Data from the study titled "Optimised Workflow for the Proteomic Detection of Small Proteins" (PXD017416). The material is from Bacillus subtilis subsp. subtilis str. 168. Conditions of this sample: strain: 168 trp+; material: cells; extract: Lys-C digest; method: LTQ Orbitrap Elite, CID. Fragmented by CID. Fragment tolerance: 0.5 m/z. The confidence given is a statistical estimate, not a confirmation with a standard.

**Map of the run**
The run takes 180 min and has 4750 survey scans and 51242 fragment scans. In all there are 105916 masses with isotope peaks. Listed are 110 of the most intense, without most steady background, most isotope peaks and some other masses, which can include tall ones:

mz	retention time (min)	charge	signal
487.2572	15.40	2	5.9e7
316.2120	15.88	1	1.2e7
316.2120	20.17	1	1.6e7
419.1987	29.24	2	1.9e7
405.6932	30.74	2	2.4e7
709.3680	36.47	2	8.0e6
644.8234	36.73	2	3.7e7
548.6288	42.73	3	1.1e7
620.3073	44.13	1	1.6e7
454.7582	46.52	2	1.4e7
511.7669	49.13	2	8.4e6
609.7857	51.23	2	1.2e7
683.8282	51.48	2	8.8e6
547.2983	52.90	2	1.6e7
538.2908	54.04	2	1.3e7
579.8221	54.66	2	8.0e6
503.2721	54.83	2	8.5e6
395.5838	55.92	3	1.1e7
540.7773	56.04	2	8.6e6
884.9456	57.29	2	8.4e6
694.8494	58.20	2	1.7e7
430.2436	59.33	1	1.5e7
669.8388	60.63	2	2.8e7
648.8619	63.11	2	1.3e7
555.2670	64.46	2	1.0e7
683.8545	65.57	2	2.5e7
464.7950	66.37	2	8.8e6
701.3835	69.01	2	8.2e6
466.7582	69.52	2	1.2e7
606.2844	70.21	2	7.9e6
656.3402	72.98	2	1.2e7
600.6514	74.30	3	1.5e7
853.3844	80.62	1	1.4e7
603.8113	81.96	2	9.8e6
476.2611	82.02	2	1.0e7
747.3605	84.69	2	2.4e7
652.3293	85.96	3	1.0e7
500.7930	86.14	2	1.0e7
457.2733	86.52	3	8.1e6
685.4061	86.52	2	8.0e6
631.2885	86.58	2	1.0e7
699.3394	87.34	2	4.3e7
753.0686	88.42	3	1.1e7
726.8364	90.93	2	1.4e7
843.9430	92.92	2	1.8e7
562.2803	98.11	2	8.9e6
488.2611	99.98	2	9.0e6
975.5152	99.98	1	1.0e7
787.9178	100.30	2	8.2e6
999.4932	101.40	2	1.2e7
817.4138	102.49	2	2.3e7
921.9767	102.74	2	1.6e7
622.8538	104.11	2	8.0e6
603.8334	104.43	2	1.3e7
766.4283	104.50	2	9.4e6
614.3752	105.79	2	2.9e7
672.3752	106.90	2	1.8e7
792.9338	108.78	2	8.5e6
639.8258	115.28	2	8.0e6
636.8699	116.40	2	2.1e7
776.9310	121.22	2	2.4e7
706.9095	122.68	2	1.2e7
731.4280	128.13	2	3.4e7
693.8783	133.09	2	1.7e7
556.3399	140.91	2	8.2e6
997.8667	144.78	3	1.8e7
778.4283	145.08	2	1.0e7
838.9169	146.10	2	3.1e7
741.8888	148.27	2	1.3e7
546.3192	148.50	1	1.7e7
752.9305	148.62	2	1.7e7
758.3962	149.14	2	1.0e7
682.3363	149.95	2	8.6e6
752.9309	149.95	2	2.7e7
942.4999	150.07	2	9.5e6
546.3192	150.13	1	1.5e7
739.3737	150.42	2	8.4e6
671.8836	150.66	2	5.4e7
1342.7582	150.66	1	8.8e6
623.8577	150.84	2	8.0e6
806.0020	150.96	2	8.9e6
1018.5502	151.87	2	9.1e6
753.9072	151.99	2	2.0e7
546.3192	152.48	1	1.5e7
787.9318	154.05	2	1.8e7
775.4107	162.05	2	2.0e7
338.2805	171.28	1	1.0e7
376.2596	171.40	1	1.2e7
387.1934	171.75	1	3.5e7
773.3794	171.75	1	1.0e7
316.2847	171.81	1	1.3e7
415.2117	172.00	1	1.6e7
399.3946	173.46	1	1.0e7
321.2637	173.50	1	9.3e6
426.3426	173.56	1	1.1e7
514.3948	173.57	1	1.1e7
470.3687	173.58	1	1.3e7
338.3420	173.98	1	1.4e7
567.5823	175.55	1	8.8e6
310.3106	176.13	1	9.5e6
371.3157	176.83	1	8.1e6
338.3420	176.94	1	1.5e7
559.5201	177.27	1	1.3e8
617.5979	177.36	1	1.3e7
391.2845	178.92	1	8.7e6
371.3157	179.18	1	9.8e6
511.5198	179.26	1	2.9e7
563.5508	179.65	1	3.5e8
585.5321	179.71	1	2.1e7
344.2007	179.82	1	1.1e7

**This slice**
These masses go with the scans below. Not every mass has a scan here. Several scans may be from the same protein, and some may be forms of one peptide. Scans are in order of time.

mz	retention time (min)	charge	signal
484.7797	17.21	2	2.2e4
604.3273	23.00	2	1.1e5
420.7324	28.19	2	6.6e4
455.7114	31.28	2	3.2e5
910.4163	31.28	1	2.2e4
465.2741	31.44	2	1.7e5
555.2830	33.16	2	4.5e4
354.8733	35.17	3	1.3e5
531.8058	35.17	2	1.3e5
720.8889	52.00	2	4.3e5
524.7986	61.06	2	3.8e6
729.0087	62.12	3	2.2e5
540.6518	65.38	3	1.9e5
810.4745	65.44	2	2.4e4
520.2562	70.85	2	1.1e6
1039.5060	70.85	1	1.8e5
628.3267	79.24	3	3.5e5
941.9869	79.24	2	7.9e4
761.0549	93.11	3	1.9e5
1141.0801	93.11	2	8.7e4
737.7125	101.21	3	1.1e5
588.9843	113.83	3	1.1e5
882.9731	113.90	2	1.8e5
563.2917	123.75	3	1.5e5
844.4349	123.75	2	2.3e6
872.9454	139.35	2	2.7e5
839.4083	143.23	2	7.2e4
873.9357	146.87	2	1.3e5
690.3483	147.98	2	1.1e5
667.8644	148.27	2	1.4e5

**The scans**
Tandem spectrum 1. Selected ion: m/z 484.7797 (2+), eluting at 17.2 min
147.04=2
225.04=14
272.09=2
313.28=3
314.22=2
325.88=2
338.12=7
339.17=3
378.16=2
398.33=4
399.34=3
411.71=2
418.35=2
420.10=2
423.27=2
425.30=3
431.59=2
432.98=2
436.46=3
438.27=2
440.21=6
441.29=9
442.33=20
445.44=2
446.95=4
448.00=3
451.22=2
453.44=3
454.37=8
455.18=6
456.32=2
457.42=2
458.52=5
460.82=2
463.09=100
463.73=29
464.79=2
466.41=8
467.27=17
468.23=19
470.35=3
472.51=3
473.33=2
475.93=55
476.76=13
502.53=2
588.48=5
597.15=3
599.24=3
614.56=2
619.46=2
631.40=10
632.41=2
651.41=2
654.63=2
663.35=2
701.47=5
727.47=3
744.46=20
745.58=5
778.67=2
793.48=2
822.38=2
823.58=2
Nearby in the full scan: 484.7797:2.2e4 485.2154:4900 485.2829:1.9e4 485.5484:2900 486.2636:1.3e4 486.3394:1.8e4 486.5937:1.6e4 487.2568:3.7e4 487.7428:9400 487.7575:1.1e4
Matches:
1. SHIEALK(carb)K, probability 90%
From: Aryl-phospho-beta-D-glucosidase BglA (bglA, P42973)
Interpreted peaks:
| m/z | ion |
|---|---|
| 475.93 | prec-H2O++ |
| 744.46 | y6 |
| 467.27 | b4 |
| 225.04 | b2 |
| 631.40 | y5 |
| 441.29 | y7++ |
| 338.12 | b3 |
| 745.58 | y6 isotope |
| 727.47 | y6-NH3 |
| 632.41 | y5 isotope |
| 651.41 | b6 |

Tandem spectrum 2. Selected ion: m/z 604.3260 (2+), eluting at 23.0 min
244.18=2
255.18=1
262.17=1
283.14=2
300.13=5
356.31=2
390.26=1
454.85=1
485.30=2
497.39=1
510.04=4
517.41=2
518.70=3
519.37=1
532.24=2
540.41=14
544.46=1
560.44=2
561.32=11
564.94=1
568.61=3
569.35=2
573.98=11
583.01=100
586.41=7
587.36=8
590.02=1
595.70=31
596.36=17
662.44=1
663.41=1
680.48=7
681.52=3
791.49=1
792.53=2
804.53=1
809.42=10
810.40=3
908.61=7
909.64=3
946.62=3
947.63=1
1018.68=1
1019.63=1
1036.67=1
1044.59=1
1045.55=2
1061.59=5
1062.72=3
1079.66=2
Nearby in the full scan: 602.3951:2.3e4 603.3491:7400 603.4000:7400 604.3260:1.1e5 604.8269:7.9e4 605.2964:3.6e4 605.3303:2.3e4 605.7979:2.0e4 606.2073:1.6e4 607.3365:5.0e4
Matches:
1. AGK(carb)VEYRVDK, probability 45%
2. (carb)-AGKVEYRVDK, probability 40%
3. none of these, probability 15%
From: Large ribosomal subunit protein uL1 (rplA, Q06797)
Interpreted peaks (top candidate):
| m/z | ion |
|---|---|
| 595.70 | prec-H2O++ |
| 540.41 | y8++ |
| 809.42 | y6 |
| 908.61 | y7 |
| 680.48 | y5 |
| 1061.59 | b9 |
| 300.13 | b3 |
| 810.40 | y6 isotope |
| 946.62 | b8 |
| 909.64 | y7 isotope |
| 681.52 | y5 isotope |
| 517.41 | y4 |
| 947.63 | b8 isotope |

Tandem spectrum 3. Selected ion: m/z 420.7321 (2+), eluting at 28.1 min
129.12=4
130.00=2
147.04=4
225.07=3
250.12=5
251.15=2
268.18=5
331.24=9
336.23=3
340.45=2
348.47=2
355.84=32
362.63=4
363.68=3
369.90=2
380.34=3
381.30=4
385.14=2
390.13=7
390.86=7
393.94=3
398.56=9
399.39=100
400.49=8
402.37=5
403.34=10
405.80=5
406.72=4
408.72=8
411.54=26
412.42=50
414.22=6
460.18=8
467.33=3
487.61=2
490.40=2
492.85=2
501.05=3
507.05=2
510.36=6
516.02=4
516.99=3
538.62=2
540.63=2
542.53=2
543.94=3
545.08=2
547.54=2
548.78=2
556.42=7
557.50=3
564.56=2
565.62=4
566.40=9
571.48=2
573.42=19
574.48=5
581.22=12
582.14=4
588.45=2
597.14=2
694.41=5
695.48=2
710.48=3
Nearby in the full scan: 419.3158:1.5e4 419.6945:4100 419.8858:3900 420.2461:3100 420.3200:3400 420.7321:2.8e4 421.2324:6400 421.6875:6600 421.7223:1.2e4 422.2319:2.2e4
Matches:
1. (carb)-SHIEALK, probability 85%
2. none of these, probability 15%
From: Aryl-phospho-beta-D-glucosidase BglA (bglA, P42973)
Interpreted peaks:
| m/z | ion |
|---|---|
| 355.84 | y6++ |
| 411.54 | prec-H2O++ |
| 573.42 | y5 |
| 581.22 | b5 |
| 331.24 | y3 |
| 510.36 | b4 |
| 694.41 | b6 |
| 574.48 | y5 isotope |
| 250.12 | b2-H2O |
| 268.18 | b2 |
| 147.04 | y1 |
| 381.30 | b3 |
| 582.14 | b5 isotope |
| 129.12 | y1-H2O |
| 710.48 | y6 |
| 695.48 | b6 isotope |

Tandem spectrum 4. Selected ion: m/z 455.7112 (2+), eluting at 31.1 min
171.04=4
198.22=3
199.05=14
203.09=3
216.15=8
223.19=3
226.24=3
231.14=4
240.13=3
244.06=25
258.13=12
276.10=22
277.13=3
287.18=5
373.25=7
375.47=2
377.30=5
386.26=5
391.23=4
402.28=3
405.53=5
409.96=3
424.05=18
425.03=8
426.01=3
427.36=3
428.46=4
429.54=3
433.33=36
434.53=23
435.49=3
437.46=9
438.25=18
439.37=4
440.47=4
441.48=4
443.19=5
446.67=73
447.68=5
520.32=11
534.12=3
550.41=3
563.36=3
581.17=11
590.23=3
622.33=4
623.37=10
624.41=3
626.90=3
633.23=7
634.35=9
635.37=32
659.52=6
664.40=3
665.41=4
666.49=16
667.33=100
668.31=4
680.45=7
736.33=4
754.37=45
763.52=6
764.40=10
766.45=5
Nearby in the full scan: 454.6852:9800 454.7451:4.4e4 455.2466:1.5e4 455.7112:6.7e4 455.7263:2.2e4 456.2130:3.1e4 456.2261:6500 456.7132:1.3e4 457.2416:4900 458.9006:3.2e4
Matches:
1. (cam)-VSFEDEK, probability 85%
2. none of these, probability 15%
From: Large ribosomal subunit protein uL1 (rplA, Q06797)
Interpreted peaks:
| m/z | ion |
|---|---|
| 667.33 | y5 |
| 446.67 | prec-H2O++ |
| 754.37 | y6 |
| 635.37 | b5 |
| 244.06 | b2 |
| 276.10 | y2 |
| 258.13 | y2-H2O |
| 520.32 | y4 or b4 |
| 764.40 | b6 |
| 216.15 | a2 |
| 668.31 | y5 isotope |
| 226.24 | b2-H2O |

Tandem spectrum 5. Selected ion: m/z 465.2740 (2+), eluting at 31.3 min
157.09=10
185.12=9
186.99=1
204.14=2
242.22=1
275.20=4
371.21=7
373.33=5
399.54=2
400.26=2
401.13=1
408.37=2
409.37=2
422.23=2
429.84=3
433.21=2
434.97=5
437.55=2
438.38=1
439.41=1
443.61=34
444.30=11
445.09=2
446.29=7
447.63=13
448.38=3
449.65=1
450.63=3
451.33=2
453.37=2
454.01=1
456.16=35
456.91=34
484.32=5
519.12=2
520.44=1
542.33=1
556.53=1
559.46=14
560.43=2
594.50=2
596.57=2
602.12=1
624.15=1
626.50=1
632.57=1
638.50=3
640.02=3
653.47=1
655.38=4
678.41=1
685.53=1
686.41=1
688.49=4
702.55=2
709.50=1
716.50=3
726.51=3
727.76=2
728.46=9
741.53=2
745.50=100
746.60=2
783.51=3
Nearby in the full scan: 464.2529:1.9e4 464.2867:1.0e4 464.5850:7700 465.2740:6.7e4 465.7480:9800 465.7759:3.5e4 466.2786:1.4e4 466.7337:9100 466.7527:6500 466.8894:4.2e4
Matches:
1. AIGEIK(carb)AGK, probability 90%
From: Large ribosomal subunit protein uL1 (rplA, Q06797)
Interpreted peaks:
| m/z | ion |
|---|---|
| 745.50 | y7 |
| 456.16 | prec-H2O++ |
| 559.46 | y5 |
| 157.09 | a2 |
| 185.12 | b2 |
| 728.46 | y7-NH3 |
| 446.29 | y4 |
| 371.21 | b4 |
| 373.33 | y7++ |
| 484.32 | b5 |
| 688.49 | y6 |
| 655.38 | b6 |
| 275.20 | y3 |
| 429.84 | y8++ |
| 783.51 | b8 |
| 726.51 | b7 |
| 746.60 | y7 isotope |
| 560.43 | y5 isotope |
| 204.14 | y2 |

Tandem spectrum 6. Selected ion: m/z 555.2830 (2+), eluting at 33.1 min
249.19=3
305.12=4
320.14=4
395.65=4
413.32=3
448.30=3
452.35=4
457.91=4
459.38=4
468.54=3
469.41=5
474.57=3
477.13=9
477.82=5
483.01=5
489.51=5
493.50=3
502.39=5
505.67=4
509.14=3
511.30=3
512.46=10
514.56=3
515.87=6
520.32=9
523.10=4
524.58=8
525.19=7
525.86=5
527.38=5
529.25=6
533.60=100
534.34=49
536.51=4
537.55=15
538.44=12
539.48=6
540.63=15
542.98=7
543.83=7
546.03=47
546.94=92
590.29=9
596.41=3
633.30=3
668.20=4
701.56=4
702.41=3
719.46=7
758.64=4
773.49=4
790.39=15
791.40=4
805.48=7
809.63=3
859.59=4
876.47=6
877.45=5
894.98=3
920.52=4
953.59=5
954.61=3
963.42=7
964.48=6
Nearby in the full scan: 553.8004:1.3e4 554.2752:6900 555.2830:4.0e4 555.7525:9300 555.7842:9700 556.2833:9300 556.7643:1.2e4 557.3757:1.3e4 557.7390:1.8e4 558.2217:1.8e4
Matches:
1. (carb)-LYAEREASK, probability 85%
2. none of these, probability 15%
From: Transcription-repair-coupling factor (mfd, P37474)
Interpreted peaks:
| m/z | ion |
|---|---|
| 546.03 | prec-H2O++ |
| 790.39 | y7 |
| 590.29 | y5 |
| 477.13 | y8++ |
| 520.32 | b4 |
| 719.46 | y6 |
| 805.48 | b6 |
| 963.42 | b8 |
| 876.47 | b7 |
| 953.59 | y8 |
| 320.14 | b2 |
| 305.12 | y3 |
| 791.40 | y7 isotope |
| 954.61 | y8 isotope |

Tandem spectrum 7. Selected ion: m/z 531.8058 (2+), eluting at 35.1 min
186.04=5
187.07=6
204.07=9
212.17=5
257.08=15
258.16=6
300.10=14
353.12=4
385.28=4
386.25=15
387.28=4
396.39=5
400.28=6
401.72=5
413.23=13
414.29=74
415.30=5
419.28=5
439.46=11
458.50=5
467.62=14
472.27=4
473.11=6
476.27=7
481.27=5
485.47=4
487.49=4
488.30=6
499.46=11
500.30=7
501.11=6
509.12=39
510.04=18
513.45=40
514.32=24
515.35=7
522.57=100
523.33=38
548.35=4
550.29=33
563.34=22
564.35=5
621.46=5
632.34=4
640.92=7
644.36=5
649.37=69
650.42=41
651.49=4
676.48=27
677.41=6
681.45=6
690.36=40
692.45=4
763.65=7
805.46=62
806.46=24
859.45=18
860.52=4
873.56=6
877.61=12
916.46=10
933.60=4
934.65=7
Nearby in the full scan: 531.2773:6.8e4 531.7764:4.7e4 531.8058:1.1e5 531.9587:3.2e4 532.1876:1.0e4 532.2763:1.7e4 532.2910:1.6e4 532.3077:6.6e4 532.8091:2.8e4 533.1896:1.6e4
Matches:
1. (cam)-AGNIHVPIGK, probability 85%
2. none of these, probability 15%
From: Large ribosomal subunit protein uL1 (rplA, Q06797)
Interpreted peaks:
| m/z | ion |
|---|---|
| 522.57 | prec-H2O++ |
| 414.29 | y4 |
| 649.37 | b6 |
| 650.42 | y6 |
| 513.45 | y5 |
| 550.29 | b5 |
| 859.45 | b8 |
| 257.08 | y5++ |
| 300.10 | b3 |
| 413.23 | b4 |
| 877.61 | y8 |
| 439.46 | y8++ |
| 916.46 | b9 |
| 204.07 | y2 |
| 934.65 | y9 |
| 187.07 | y2-NH3 |
| 415.30 | y4 isotope |
| 186.04 | b2 |
| 632.34 | b6-NH3 |
| 385.28 | a4 |
| 651.49 | y6 isotope |

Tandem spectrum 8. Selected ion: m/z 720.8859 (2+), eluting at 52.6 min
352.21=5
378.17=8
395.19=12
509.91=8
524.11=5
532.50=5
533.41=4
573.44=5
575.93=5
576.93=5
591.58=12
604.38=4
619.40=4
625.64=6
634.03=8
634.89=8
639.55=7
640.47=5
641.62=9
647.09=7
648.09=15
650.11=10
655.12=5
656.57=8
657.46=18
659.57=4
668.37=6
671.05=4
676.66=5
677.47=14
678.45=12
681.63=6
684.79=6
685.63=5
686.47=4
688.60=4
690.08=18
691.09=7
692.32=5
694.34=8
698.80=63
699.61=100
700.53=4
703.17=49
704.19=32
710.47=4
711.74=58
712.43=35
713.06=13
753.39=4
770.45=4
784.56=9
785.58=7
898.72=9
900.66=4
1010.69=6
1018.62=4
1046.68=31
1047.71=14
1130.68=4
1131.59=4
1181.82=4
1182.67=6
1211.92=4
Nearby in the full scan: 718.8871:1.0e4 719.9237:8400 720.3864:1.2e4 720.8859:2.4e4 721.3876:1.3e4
Matches:
1. (carb)-VHDPERIQYLK, probability 75%
2. none of these, probability 25%
From: Aryl-phospho-beta-D-glucosidase BglA (bglA, P42973), if the peptide is right
Interpreted peaks:
| m/z | ion |
|---|---|
| 711.74 | prec-H2O++ |
| 1046.68 | y8 |
| 648.09 | b10++ |
| 1047.71 | y8 isotope |
| 395.19 | b3 |
| 591.58 | b9++ |
| 650.11 | y10++ |
| 378.17 | b3-NH3 |
| 1018.62 | b8 |

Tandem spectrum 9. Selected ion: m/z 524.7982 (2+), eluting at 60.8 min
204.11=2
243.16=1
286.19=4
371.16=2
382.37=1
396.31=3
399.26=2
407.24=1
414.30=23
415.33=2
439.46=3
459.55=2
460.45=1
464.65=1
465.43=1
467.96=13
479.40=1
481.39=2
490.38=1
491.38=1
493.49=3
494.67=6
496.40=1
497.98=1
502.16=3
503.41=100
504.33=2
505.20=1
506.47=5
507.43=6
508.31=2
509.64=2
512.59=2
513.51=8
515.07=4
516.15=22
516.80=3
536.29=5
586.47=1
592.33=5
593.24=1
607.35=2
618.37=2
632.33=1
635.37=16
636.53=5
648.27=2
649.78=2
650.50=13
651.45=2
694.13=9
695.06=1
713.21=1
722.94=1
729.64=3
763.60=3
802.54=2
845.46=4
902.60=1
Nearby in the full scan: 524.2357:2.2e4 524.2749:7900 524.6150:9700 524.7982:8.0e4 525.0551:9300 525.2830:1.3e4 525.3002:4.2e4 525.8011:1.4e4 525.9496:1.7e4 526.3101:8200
Compared with scan 7, this peptide measures about 14.02 Da lighter. The peaks in common include that scan's y2, y4, y5, y6 and y8++. Shifted by that mass: that scan's b3 to 286.19, b5 to 536.29, b6 to 635.37, b8 to 845.46.
Matches:
1. (carb)-AGNIHVPIGK, probability 85%
2. none of these, probability 15%
From: Large ribosomal subunit protein uL1 (rplA, Q06797)
Interpreted peaks:
| m/z | ion |
|---|---|
| 414.30 | y4 |
| 516.15 | prec-H2O++ |
| 635.37 | b6 |
| 650.50 | y6 |
| 467.96 | y9++ |
| 513.51 | y5 |
| 536.29 | b5 |
| 636.53 | b6 isotope |
| 845.46 | b8 |
| 286.19 | b3 |
| 439.46 | y8++ |
| 396.31 | y4-H2O |
| 763.60 | y7 |
| 618.37 | b6-NH3 |
| 651.45 | y6 isotope |
| 204.11 | y2 |
| 415.33 | y4 isotope |

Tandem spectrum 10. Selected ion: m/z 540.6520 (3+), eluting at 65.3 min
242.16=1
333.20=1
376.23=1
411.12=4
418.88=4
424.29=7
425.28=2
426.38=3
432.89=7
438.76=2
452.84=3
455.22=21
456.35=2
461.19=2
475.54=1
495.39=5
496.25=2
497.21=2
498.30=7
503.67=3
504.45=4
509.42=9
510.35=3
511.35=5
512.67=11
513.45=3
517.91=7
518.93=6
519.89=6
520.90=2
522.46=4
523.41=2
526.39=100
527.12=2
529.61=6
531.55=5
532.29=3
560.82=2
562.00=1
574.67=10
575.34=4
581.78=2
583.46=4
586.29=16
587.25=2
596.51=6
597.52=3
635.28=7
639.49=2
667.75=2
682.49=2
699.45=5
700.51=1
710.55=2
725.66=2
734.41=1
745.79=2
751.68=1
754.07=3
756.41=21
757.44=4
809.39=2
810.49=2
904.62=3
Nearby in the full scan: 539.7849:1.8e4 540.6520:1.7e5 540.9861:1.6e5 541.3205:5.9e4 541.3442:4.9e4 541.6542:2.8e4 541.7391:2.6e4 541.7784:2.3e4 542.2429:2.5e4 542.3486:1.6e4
Matches:
1. IGRVLGPK(carb)GLMPNPK, probability 85%
2. none of these, probability 15%
From: Large ribosomal subunit protein uL1 (rplA, Q06797)
Interpreted peaks:
| m/z | ion |
|---|---|
| 455.22 | y4 |
| 756.41 | y7 |
| 586.29 | y5 |
| 512.67 | y9++ |
| 574.67 | b11-H2O++ or b11-NH3++ |
| 517.91 | b10++ |
| 432.89 | b8++ |
| 596.51 | b6 |
| 699.45 | y6 |
| 583.46 | b11++ |
| 757.44 | y7 isotope |
| 426.38 | b4 |
| 754.07 | y14++ |
| 587.25 | y5 isotope |
| 456.35 | y4 isotope |
| 700.51 | y6 isotope |

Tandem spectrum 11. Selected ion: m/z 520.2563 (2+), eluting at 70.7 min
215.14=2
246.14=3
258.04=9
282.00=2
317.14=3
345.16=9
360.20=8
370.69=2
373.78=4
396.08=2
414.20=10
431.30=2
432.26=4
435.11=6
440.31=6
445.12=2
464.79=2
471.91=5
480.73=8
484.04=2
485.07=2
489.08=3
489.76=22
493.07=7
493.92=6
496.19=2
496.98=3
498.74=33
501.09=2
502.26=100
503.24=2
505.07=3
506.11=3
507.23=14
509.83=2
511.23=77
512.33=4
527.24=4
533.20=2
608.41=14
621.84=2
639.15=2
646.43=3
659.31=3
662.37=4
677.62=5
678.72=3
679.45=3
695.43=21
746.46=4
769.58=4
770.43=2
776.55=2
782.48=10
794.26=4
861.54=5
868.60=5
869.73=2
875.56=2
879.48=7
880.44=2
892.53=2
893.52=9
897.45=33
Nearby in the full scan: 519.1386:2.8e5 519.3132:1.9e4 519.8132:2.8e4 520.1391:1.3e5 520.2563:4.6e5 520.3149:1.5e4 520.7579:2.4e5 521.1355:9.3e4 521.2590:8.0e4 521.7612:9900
Matches:
1. (carb)-VDSSTFNVK, probability 90%
From: Large ribosomal subunit protein uL1 (rplA, Q06797)
Interpreted peaks:
| m/z | ion |
|---|---|
| 511.23 | prec-H2O++ |
| 897.45 | y8 |
| 695.43 | y6 |
| 608.41 | y5 |
| 507.23 | y4 |
| 782.48 | y7 |
| 414.20 | b4-H2O |
| 345.16 | b3 |
| 893.52 | b8 |
| 258.04 | b2 |
| 360.20 | y3 |
| 879.48 | y8-H2O |
| 432.26 | b4 |
| 794.26 | b7 |
| 662.37 | b6-H2O |
| 246.14 | y2 |
| 317.14 | a3 |
| 533.20 | b5 |

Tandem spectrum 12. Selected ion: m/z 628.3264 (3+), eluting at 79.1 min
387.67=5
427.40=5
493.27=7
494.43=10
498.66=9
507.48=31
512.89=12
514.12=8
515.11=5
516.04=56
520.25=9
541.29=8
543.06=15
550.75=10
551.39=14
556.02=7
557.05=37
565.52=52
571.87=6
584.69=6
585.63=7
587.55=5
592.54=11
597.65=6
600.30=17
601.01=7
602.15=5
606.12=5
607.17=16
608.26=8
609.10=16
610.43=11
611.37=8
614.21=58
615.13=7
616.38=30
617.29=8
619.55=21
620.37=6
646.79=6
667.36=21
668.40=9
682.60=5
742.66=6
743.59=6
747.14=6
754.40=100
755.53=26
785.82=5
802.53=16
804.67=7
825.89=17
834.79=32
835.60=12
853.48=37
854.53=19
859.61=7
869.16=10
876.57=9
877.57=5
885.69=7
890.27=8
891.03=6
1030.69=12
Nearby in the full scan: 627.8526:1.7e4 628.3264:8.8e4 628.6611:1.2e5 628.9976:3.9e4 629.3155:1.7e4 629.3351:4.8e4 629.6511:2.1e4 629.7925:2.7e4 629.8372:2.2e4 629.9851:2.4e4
Matches:
1. AGNIHVPIGK(carb)VSFEDEK, probability 90%
From: Large ribosomal subunit protein uL1 (rplA, Q06797)
Interpreted peaks:
| m/z | ion |
|---|---|
| 754.40 | y6 |
| 516.04 | b10++ |
| 565.52 | b11++ |
| 853.48 | y7 |
| 755.53 | y6 isotope |
| 667.36 | y5 |
| 854.53 | y7 isotope |
| 802.53 | b8 |
| 609.10 | b12++ |
| 512.89 | y8++ |
| 1030.69 | b10 |
| 869.16 | b16++ or y15-H2O++ |
| 498.66 | b14+++ |
| 520.25 | y4 |
| 668.40 | y5 isotope |
| 541.29 | y9++ |
| 804.67 | b15++ |
| 859.61 | b9 |
| 493.27 | b5 |
| 747.14 | b14++ |
| 427.40 | y7++ |
| 682.60 | b13++ |

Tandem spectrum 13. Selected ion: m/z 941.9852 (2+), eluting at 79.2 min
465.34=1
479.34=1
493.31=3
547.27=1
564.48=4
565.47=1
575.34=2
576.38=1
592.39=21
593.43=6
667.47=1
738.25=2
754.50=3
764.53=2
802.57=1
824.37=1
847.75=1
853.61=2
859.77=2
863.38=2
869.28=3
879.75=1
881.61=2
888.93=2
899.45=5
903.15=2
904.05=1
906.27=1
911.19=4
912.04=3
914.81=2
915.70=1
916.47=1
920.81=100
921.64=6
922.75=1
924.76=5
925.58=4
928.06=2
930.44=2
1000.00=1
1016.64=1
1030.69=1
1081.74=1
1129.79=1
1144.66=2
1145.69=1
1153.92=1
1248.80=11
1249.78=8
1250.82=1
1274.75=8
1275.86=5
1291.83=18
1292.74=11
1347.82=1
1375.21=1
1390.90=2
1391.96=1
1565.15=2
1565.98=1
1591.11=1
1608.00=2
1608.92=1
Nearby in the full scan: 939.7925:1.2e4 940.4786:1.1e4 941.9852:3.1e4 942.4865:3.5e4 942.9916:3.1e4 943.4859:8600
Matches:
1. AGNIHVPIGK(carb)VSFEDEK, probability 90%
From: Large ribosomal subunit protein uL1 (rplA, Q06797)
Interpreted peaks:
| m/z | ion |
|---|---|
| 592.39 | b6 |
| 1291.83 | y11 |
| 1292.74 | y11 isotope |
| 1274.75 | y11-NH3 |
| 593.43 | b6 isotope |
| 1275.86 | y11-NH3 isotope |
| 564.48 | a6 |
| 493.31 | b5 |
| 754.50 | y6 |
| 1608.00 | b15 |
| 764.53 | y13++ |
| 575.34 | b6-NH3 |
| 1608.92 | b15 isotope |

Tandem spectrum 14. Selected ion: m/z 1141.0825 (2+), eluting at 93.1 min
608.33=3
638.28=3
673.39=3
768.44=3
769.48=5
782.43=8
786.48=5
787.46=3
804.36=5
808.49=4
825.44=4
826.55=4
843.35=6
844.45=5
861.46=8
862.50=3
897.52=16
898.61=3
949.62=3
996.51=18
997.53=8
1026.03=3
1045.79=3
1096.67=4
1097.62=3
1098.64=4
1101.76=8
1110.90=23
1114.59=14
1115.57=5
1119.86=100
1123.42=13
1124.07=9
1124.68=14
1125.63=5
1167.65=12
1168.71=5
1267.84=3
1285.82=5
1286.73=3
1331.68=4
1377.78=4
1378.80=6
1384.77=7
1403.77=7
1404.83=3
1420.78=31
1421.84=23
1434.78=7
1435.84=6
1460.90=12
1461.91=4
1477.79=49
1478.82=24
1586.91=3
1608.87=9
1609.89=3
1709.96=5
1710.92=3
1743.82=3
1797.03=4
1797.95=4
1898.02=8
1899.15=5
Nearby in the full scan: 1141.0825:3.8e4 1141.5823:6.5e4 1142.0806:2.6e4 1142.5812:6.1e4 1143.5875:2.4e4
Against scan 11, this peptide measures about 1241.65 Da heavier. Recurring here: scan 11's y5, y7 and y8. Shifted by that mass: that scan's b3 to 1586.91 (b16 here).
Matches:
1. NVAVTSTMGPGVK(carb)VDSSTFNVK, probability 90%
From: Large ribosomal subunit protein uL1 (rplA, Q06797)
Interpreted peaks:
| m/z | ion |
|---|---|
| 1477.79 | y14 |
| 1420.78 | y13 |
| 1478.82 | y14 isotope |
| 1421.84 | y13 isotope |
| 996.51 | y9 |
| 897.52 | y8 |
| 1114.59 | b12 |
| 1167.65 | y10 |
| 1608.87 | y15 |
| 782.43 | y7 |
| 861.46 | b9 |
| 1898.02 | y18 |
| 1403.77 | y13-NH3 |
| 1384.77 | b14 |
| 843.35 | b9-H2O |
| 1285.82 | b13 |
| 1115.57 | b12 isotope |
| 1709.96 | y16 |
| 1899.15 | y18 isotope |
| 1168.71 | y10 isotope |
| 786.48 | b8-H2O |
| 804.36 | b8 |
| 1096.67 | b12-H2O |
| 1797.03 | y17 |
| 1797.95 | y17 isotope |
| 1609.89 | y15 isotope |
| 608.33 | y5 |
| 1286.73 | b13 isotope |
| 898.61 | y8 isotope |
| 862.50 | b9 isotope |
| 1586.91 | b16 |
| 673.39 | b7 |
| 949.62 | y18++ |
| 1710.92 | y16 isotope |
| 1404.83 | y13-NH3 isotope |

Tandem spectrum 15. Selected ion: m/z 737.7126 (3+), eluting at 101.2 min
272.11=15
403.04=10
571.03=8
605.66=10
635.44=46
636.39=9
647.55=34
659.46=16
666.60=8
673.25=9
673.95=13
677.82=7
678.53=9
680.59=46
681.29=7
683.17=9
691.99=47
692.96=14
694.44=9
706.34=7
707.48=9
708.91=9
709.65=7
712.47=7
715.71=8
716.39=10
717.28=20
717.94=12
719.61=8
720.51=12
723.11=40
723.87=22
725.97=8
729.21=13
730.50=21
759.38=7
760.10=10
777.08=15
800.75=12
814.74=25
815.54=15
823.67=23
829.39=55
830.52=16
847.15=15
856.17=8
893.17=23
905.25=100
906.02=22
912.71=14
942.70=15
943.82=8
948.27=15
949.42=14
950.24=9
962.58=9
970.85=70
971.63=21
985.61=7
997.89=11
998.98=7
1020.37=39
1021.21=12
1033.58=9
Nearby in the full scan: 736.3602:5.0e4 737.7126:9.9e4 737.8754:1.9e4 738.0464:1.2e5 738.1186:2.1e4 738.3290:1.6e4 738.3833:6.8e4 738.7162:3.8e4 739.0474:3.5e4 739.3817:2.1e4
Matches:
1. (carb)-EVMYQTAHHELVASALAVAK, probability 85%
2. none of these, probability 15%
From: Aryl-phospho-beta-D-glucosidase BglA (bglA, P42973)
Interpreted peaks:
| m/z | ion |
|---|---|
| 905.25 | y17++ |
| 970.85 | y18++ |
| 829.39 | y9 |
| 691.99 | b11++ |
| 635.44 | b10++ |
| 680.59 | y19+++ |
| 1020.37 | y19++ |
| 647.55 | y18+++ |
| 823.67 | y16++ |
| 730.50 | y8 |
| 659.46 | y7 |
| 830.52 | y9 isotope |
| 847.15 | b15-H2O++ |
| 777.08 | b13++ |
| 948.27 | b17++ |
| 942.70 | y10 |
| 272.11 | b2 |
| 912.71 | b16++ |
| 997.89 | b18++ |
| 403.04 | b3 |
| 708.91 | y14++ |
| 694.44 | b5 |
| 943.82 | y10 isotope |
| 856.17 | b15++ |
| 712.47 | y8-H2O |
| 759.38 | y15++ |
| 985.61 | b8-H2O |

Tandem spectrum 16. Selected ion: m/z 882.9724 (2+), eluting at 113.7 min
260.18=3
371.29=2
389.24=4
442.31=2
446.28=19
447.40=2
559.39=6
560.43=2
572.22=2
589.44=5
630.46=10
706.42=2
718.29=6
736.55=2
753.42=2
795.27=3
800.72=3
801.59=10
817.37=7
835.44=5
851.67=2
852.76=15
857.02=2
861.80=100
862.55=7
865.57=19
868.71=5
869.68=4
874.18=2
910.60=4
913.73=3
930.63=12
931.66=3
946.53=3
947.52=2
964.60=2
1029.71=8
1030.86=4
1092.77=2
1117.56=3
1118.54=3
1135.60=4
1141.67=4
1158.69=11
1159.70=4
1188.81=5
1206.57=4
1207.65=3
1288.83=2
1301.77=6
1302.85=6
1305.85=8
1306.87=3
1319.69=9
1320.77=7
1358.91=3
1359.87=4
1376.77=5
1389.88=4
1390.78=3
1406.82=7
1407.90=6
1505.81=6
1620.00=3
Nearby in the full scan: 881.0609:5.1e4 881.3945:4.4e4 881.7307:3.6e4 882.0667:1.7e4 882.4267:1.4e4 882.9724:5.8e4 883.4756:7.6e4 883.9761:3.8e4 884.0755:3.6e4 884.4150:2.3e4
Matches:
1. TGTVTFEVEK(carb)AIGEIK, probability 90%
From: Large ribosomal subunit protein uL1 (rplA, Q06797)
Interpreted peaks:
| m/z | ion |
|---|---|
| 446.28 | y4 |
| 930.63 | y8 |
| 1158.69 | y10 |
| 801.59 | y7 |
| 630.46 | y6 |
| 1319.69 | b12 |
| 1305.85 | y11 |
| 1029.71 | y9 |
| 1406.82 | y12 |
| 817.37 | b8-H2O |
| 1320.77 | b12 isotope |
| 1407.90 | y12 isotope |
| 559.39 | y5 |
| 1301.77 | b12-H2O |
| 1376.77 | b13 |
| 835.44 | b8 |
| 589.44 | b6-H2O |
| 1206.57 | b11 |
| 1159.70 | y10 isotope |
| 1030.86 | y9 isotope |
| 1359.87 | b13-NH3 |
| 1389.88 | y12-NH3 |
| 1141.67 | y10-NH3 |
| 389.24 | y3 |
| 1135.60 | b10 |
| 946.53 | b9-H2O |
| 1207.65 | b11 isotope |
| 1306.87 | y11 isotope |
| 1390.78 | y12-NH3 isotope |
| 1118.54 | b10-NH3 |
| 1117.56 | b10-H2O |
| 931.66 | y8 isotope |
| 874.18 | prec-H2O++ |
| 947.52 | b9-H2O isotope |
| 447.40 | y4 isotope |
| 736.55 | b7 |
| 964.60 | b9 |
| 560.43 | y5 isotope |
| 442.31 | b5-H2O |
| 371.29 | y3-H2O |
| 1288.83 | y11-NH3 |

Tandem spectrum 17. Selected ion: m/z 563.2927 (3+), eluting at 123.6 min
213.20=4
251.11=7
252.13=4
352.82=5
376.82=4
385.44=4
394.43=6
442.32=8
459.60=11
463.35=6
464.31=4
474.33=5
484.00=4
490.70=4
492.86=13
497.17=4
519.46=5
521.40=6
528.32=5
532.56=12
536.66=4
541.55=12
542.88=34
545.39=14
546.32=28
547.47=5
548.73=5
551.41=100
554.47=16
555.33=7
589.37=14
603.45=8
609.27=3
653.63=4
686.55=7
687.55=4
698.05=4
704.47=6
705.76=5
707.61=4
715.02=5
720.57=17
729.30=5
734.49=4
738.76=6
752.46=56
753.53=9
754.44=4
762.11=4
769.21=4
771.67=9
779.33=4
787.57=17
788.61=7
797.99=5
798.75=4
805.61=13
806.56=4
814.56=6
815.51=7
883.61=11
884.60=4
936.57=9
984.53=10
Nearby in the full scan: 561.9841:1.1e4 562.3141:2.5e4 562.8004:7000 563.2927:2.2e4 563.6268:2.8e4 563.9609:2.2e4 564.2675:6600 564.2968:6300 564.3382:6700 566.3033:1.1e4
Matches:
1. LVENFTTMYDTILK, probability 99%
From: Large ribosomal subunit protein uL1 (rplA, Q06797)
Interpreted peaks:
| m/z | ion |
|---|---|
| 752.46 | y6 |
| 542.88 | y9++ |
| 589.37 | y5 |
| 805.61 | b7 |
| 492.86 | y8++ |
| 541.55 | b9-H2O++ |
| 883.61 | y7 |
| 984.53 | y8 |
| 771.67 | b13++ |
| 753.53 | y6 isotope |
| 936.57 | b8 |
| 603.45 | b5 |
| 442.32 | y7++ |
| 686.55 | b6-H2O |
| 704.47 | b6 |
| 474.33 | y4 |
| 734.49 | y6-H2O |
| 884.60 | y7 isotope |
| 806.56 | b7 isotope |
| 213.20 | b2 |
| 687.55 | b6-H2O isotope |

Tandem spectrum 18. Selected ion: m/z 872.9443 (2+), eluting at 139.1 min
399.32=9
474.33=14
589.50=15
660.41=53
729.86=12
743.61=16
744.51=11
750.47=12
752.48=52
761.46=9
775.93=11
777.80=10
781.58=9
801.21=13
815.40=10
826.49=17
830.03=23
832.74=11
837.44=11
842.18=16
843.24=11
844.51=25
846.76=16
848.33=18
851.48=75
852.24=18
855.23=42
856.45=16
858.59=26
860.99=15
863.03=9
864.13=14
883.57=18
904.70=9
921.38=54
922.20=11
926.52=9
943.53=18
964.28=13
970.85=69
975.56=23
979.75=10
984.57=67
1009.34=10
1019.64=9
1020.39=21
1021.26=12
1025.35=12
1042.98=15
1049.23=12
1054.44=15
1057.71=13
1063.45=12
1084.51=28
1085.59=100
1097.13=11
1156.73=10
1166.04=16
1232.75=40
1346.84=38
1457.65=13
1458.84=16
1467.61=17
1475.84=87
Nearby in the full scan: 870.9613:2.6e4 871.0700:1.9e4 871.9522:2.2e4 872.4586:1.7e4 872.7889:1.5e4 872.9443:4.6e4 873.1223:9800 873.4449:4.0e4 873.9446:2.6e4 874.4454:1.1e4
Compared with scan 17, the neutral mass is about 57.02 Da heavier. The peaks in common include that scan's y4, y5, y6, y7 and y8. Moved by the same mass: scan 17's b5 to 660.41, b6 to 761.46.
Matches:
1. (cam)-LVENFTTMYDTILK, probability 50%
2. none of these, probability 50%
From: Large ribosomal subunit protein uL1 (rplA, Q06797), if the peptide is right
Interpreted peaks:
| m/z | ion |
|---|---|
| 1085.59 | y9 |
| 1475.84 | y12 |
| 984.57 | y8 |
| 660.41 | b5 |
| 752.48 | y6 |
| 1232.75 | y10 |
| 1346.84 | y11 |
| 844.51 | b7-H2O |
| 975.56 | b8-H2O |
| 883.57 | y7 |
| 589.50 | y5 |
| 864.13 | prec-H2O++ |
| 474.33 | y4 |
| 1156.73 | b9 |
| 761.46 | b6 |
| 399.32 | b3 |

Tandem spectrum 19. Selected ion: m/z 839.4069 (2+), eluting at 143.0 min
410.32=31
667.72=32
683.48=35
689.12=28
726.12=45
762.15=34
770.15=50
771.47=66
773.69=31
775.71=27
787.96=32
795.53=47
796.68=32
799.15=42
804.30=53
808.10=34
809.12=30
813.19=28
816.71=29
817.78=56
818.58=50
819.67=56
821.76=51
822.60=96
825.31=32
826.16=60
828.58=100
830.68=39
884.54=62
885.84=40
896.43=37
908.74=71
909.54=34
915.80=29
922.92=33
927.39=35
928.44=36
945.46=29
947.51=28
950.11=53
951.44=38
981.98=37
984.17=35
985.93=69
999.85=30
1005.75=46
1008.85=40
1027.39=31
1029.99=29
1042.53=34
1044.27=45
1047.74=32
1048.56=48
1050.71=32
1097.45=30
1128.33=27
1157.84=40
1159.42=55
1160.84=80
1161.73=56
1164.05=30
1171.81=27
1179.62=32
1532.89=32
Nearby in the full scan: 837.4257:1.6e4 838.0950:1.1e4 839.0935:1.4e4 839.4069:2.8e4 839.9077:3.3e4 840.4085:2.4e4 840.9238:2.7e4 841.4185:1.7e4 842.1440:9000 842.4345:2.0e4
Matches: unassigned

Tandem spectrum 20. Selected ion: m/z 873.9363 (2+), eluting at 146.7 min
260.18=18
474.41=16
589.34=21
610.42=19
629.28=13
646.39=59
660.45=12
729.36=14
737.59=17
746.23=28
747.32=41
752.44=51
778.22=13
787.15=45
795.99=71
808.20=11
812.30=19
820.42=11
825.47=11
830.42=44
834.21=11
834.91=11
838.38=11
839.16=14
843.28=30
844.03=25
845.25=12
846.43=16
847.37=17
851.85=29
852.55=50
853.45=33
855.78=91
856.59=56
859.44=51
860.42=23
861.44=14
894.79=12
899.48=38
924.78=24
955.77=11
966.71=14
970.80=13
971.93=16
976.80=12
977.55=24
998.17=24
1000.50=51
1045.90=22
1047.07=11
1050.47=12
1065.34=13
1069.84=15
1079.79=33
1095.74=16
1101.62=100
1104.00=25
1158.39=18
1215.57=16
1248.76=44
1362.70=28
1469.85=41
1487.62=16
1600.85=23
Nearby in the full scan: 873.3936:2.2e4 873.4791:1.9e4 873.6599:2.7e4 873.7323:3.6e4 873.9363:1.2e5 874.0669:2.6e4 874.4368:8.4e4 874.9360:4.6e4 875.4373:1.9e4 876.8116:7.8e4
Compared with scan 17, this peptide measures about 59.00 Da heavier. Shared peaks include that scan's y4, y5 and y6.
Matches:
1. (carb)-LVENFTTM(ox)YDTILK, probability 80%
2. none of these, probability 20%
From: Large ribosomal subunit protein uL1 (rplA, Q06797), if the peptide is right
Interpreted peaks:
| m/z | ion |
|---|---|
| 1101.62 | y9 |
| 795.99 | y13++ |
| 646.39 | b5 |
| 1000.50 | y8 |
| 752.44 | y6 |
| 830.42 | b7-H2O |
| 1248.76 | y10 |
| 747.32 | b6 |
| 899.48 | y7 |
| 1362.70 | y11 |
| 977.55 | b8-H2O |
| 1600.85 | b13 |
| 589.34 | y5 |
| 260.18 | y2 |
| 1487.62 | b12 |
| 474.41 | y4 |
| 729.36 | b6-H2O |
| 629.28 | b5-NH3 |
| 820.42 | a7 |

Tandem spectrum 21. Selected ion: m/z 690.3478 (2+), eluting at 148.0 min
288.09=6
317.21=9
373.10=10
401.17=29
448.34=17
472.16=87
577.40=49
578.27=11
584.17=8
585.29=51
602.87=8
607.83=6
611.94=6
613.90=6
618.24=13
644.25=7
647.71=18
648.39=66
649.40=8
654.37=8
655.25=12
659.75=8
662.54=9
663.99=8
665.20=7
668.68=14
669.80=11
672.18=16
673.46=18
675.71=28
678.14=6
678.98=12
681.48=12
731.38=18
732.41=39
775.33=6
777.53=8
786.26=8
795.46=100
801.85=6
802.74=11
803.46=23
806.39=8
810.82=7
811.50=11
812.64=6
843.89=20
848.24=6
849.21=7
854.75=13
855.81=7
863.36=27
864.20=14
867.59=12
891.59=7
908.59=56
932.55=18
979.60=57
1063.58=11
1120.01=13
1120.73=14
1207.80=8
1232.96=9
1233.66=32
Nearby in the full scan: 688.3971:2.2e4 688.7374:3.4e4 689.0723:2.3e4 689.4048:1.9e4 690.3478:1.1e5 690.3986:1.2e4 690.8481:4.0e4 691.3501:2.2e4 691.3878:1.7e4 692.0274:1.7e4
Matches:
1. (carb)-EDIALFAEMGLK, probability 90%
From: Aryl-phospho-beta-D-glucosidase BglA (bglA, P42973)
Interpreted peaks:
| m/z | ion |
|---|---|
| 795.46 | y7 |
| 472.16 | b4 |
| 648.39 | y6 |
| 979.60 | y9 |
| 908.59 | y8 |
| 585.29 | b5 |
| 577.40 | y5 |
| 732.41 | b6 |
| 1233.66 | b11 |
| 401.17 | b3 |
| 803.46 | b7 |
| 932.55 | b8 |
| 448.34 | y4 |
| 681.48 | prec-H2O++ |
| 578.27 | y5 isotope |
| 1063.58 | b9 |
| 317.21 | y3 |
| 1207.80 | y11 |
| 649.40 | y6 isotope |
| 891.59 | y8-NH3 |
| 288.09 | b2 |

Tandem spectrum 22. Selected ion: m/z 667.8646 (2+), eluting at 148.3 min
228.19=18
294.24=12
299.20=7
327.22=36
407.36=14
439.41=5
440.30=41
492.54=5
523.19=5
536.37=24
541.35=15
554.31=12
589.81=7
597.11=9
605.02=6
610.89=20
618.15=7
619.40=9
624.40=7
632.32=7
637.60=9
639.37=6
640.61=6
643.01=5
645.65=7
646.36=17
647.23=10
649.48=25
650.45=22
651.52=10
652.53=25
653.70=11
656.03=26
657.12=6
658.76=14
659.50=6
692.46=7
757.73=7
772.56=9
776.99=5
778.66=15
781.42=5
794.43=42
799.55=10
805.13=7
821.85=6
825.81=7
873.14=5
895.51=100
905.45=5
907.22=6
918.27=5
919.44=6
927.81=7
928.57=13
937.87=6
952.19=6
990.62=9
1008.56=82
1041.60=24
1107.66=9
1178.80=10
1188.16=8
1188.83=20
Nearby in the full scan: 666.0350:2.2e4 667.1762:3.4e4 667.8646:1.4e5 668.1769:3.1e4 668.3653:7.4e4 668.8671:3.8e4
Matches:
1. (carb)-LAVITEEELFK, probability 90%
From: Transcription-repair-coupling factor (mfd, P37474)
Interpreted peaks:
| m/z | ion |
|---|---|
| 895.51 | y7 |
| 1008.56 | y8 |
| 794.43 | y6 |
| 440.30 | b4 |
| 327.22 | b3 |
| 1041.60 | b9 |
| 536.37 | y4 |
| 228.19 | b2 |
| 541.35 | b5 |
| 658.76 | prec-H2O++ |
| 407.36 | y3 |
| 928.57 | b8 |
| 554.31 | y9++ |
| 294.24 | y2 |
| 1178.80 | y10 |
| 799.55 | b7 |
| 1107.66 | y9 |
| 990.62 | y8-H2O |
| 589.81 | y10++ |
| 299.20 | a3 |
| 781.42 | b7-H2O |

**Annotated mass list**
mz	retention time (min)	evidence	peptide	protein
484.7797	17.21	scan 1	SHIEALK(carb)K	bglA
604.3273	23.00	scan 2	AGK(carb)VEYRVDK (site uncertain)	rplA
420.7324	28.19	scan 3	(carb)-SHIEALK	bglA
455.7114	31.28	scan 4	(cam)-VSFEDEK	rplA
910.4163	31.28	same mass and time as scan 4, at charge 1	(cam)-VSFEDEK	rplA
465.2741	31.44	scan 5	AIGEIK(carb)AGK	rplA
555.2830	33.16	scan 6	(carb)-LYAEREASK	mfd
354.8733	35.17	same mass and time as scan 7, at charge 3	(cam)-AGNIHVPIGK	rplA
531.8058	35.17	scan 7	(cam)-AGNIHVPIGK	rplA
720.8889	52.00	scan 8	(carb)-VHDPERIQYLK (uncertain)	bglA, if the peptide is right
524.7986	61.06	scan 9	(carb)-AGNIHVPIGK	rplA
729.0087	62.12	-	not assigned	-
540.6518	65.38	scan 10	IGRVLGPK(carb)GLMPNPK	rplA
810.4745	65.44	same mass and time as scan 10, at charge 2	IGRVLGPK(carb)GLMPNPK	rplA
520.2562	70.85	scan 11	(carb)-VDSSTFNVK	rplA
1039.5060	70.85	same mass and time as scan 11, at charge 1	(carb)-VDSSTFNVK	rplA
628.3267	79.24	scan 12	AGNIHVPIGK(carb)VSFEDEK	rplA
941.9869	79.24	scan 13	AGNIHVPIGK(carb)VSFEDEK	rplA
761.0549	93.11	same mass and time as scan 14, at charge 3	NVAVTSTMGPGVK(carb)VDSSTFNVK	rplA
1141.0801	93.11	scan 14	NVAVTSTMGPGVK(carb)VDSSTFNVK	rplA
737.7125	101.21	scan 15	(carb)-EVMYQTAHHELVASALAVAK	bglA
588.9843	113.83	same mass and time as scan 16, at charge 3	TGTVTFEVEK(carb)AIGEIK	rplA
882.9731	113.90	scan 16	TGTVTFEVEK(carb)AIGEIK	rplA
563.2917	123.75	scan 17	LVENFTTMYDTILK	rplA
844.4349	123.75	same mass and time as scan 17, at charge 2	LVENFTTMYDTILK	rplA
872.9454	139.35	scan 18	(cam)-LVENFTTMYDTILK (uncertain)	rplA, if the peptide is right
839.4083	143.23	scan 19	not assigned	-
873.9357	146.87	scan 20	(carb)-LVENFTTM(ox)YDTILK (uncertain)	rplA, if the peptide is right
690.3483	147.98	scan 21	(carb)-EDIALFAEMGLK	bglA
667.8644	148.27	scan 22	(carb)-LAVITEEELFK	mfd

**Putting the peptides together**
- Scans 1, 3, 15 and 21: 4 peptides of Aryl-phospho-beta-D-glucosidase BglA (bglA, P42973). These scans cover residues 71-82, 205-224 and 403-410 of its 479 residues. Scan 8 may belong here too.
- Scans 2, 4, 5, 7, 9, 10, 11, 12, 13, 14, 16 and 17: 10 peptides of Large ribosomal subunit protein uL1 (rplA, Q06797). These scans cover residues 127-198 and 211-232 of its 232 residues. Scans 18 and 20 may belong here too.
- Scans 6 and 22: 2 peptides of Transcription-repair-coupling factor (mfd, P37474). These scans cover residues 466-476 and 594-602 of its 1177 residues.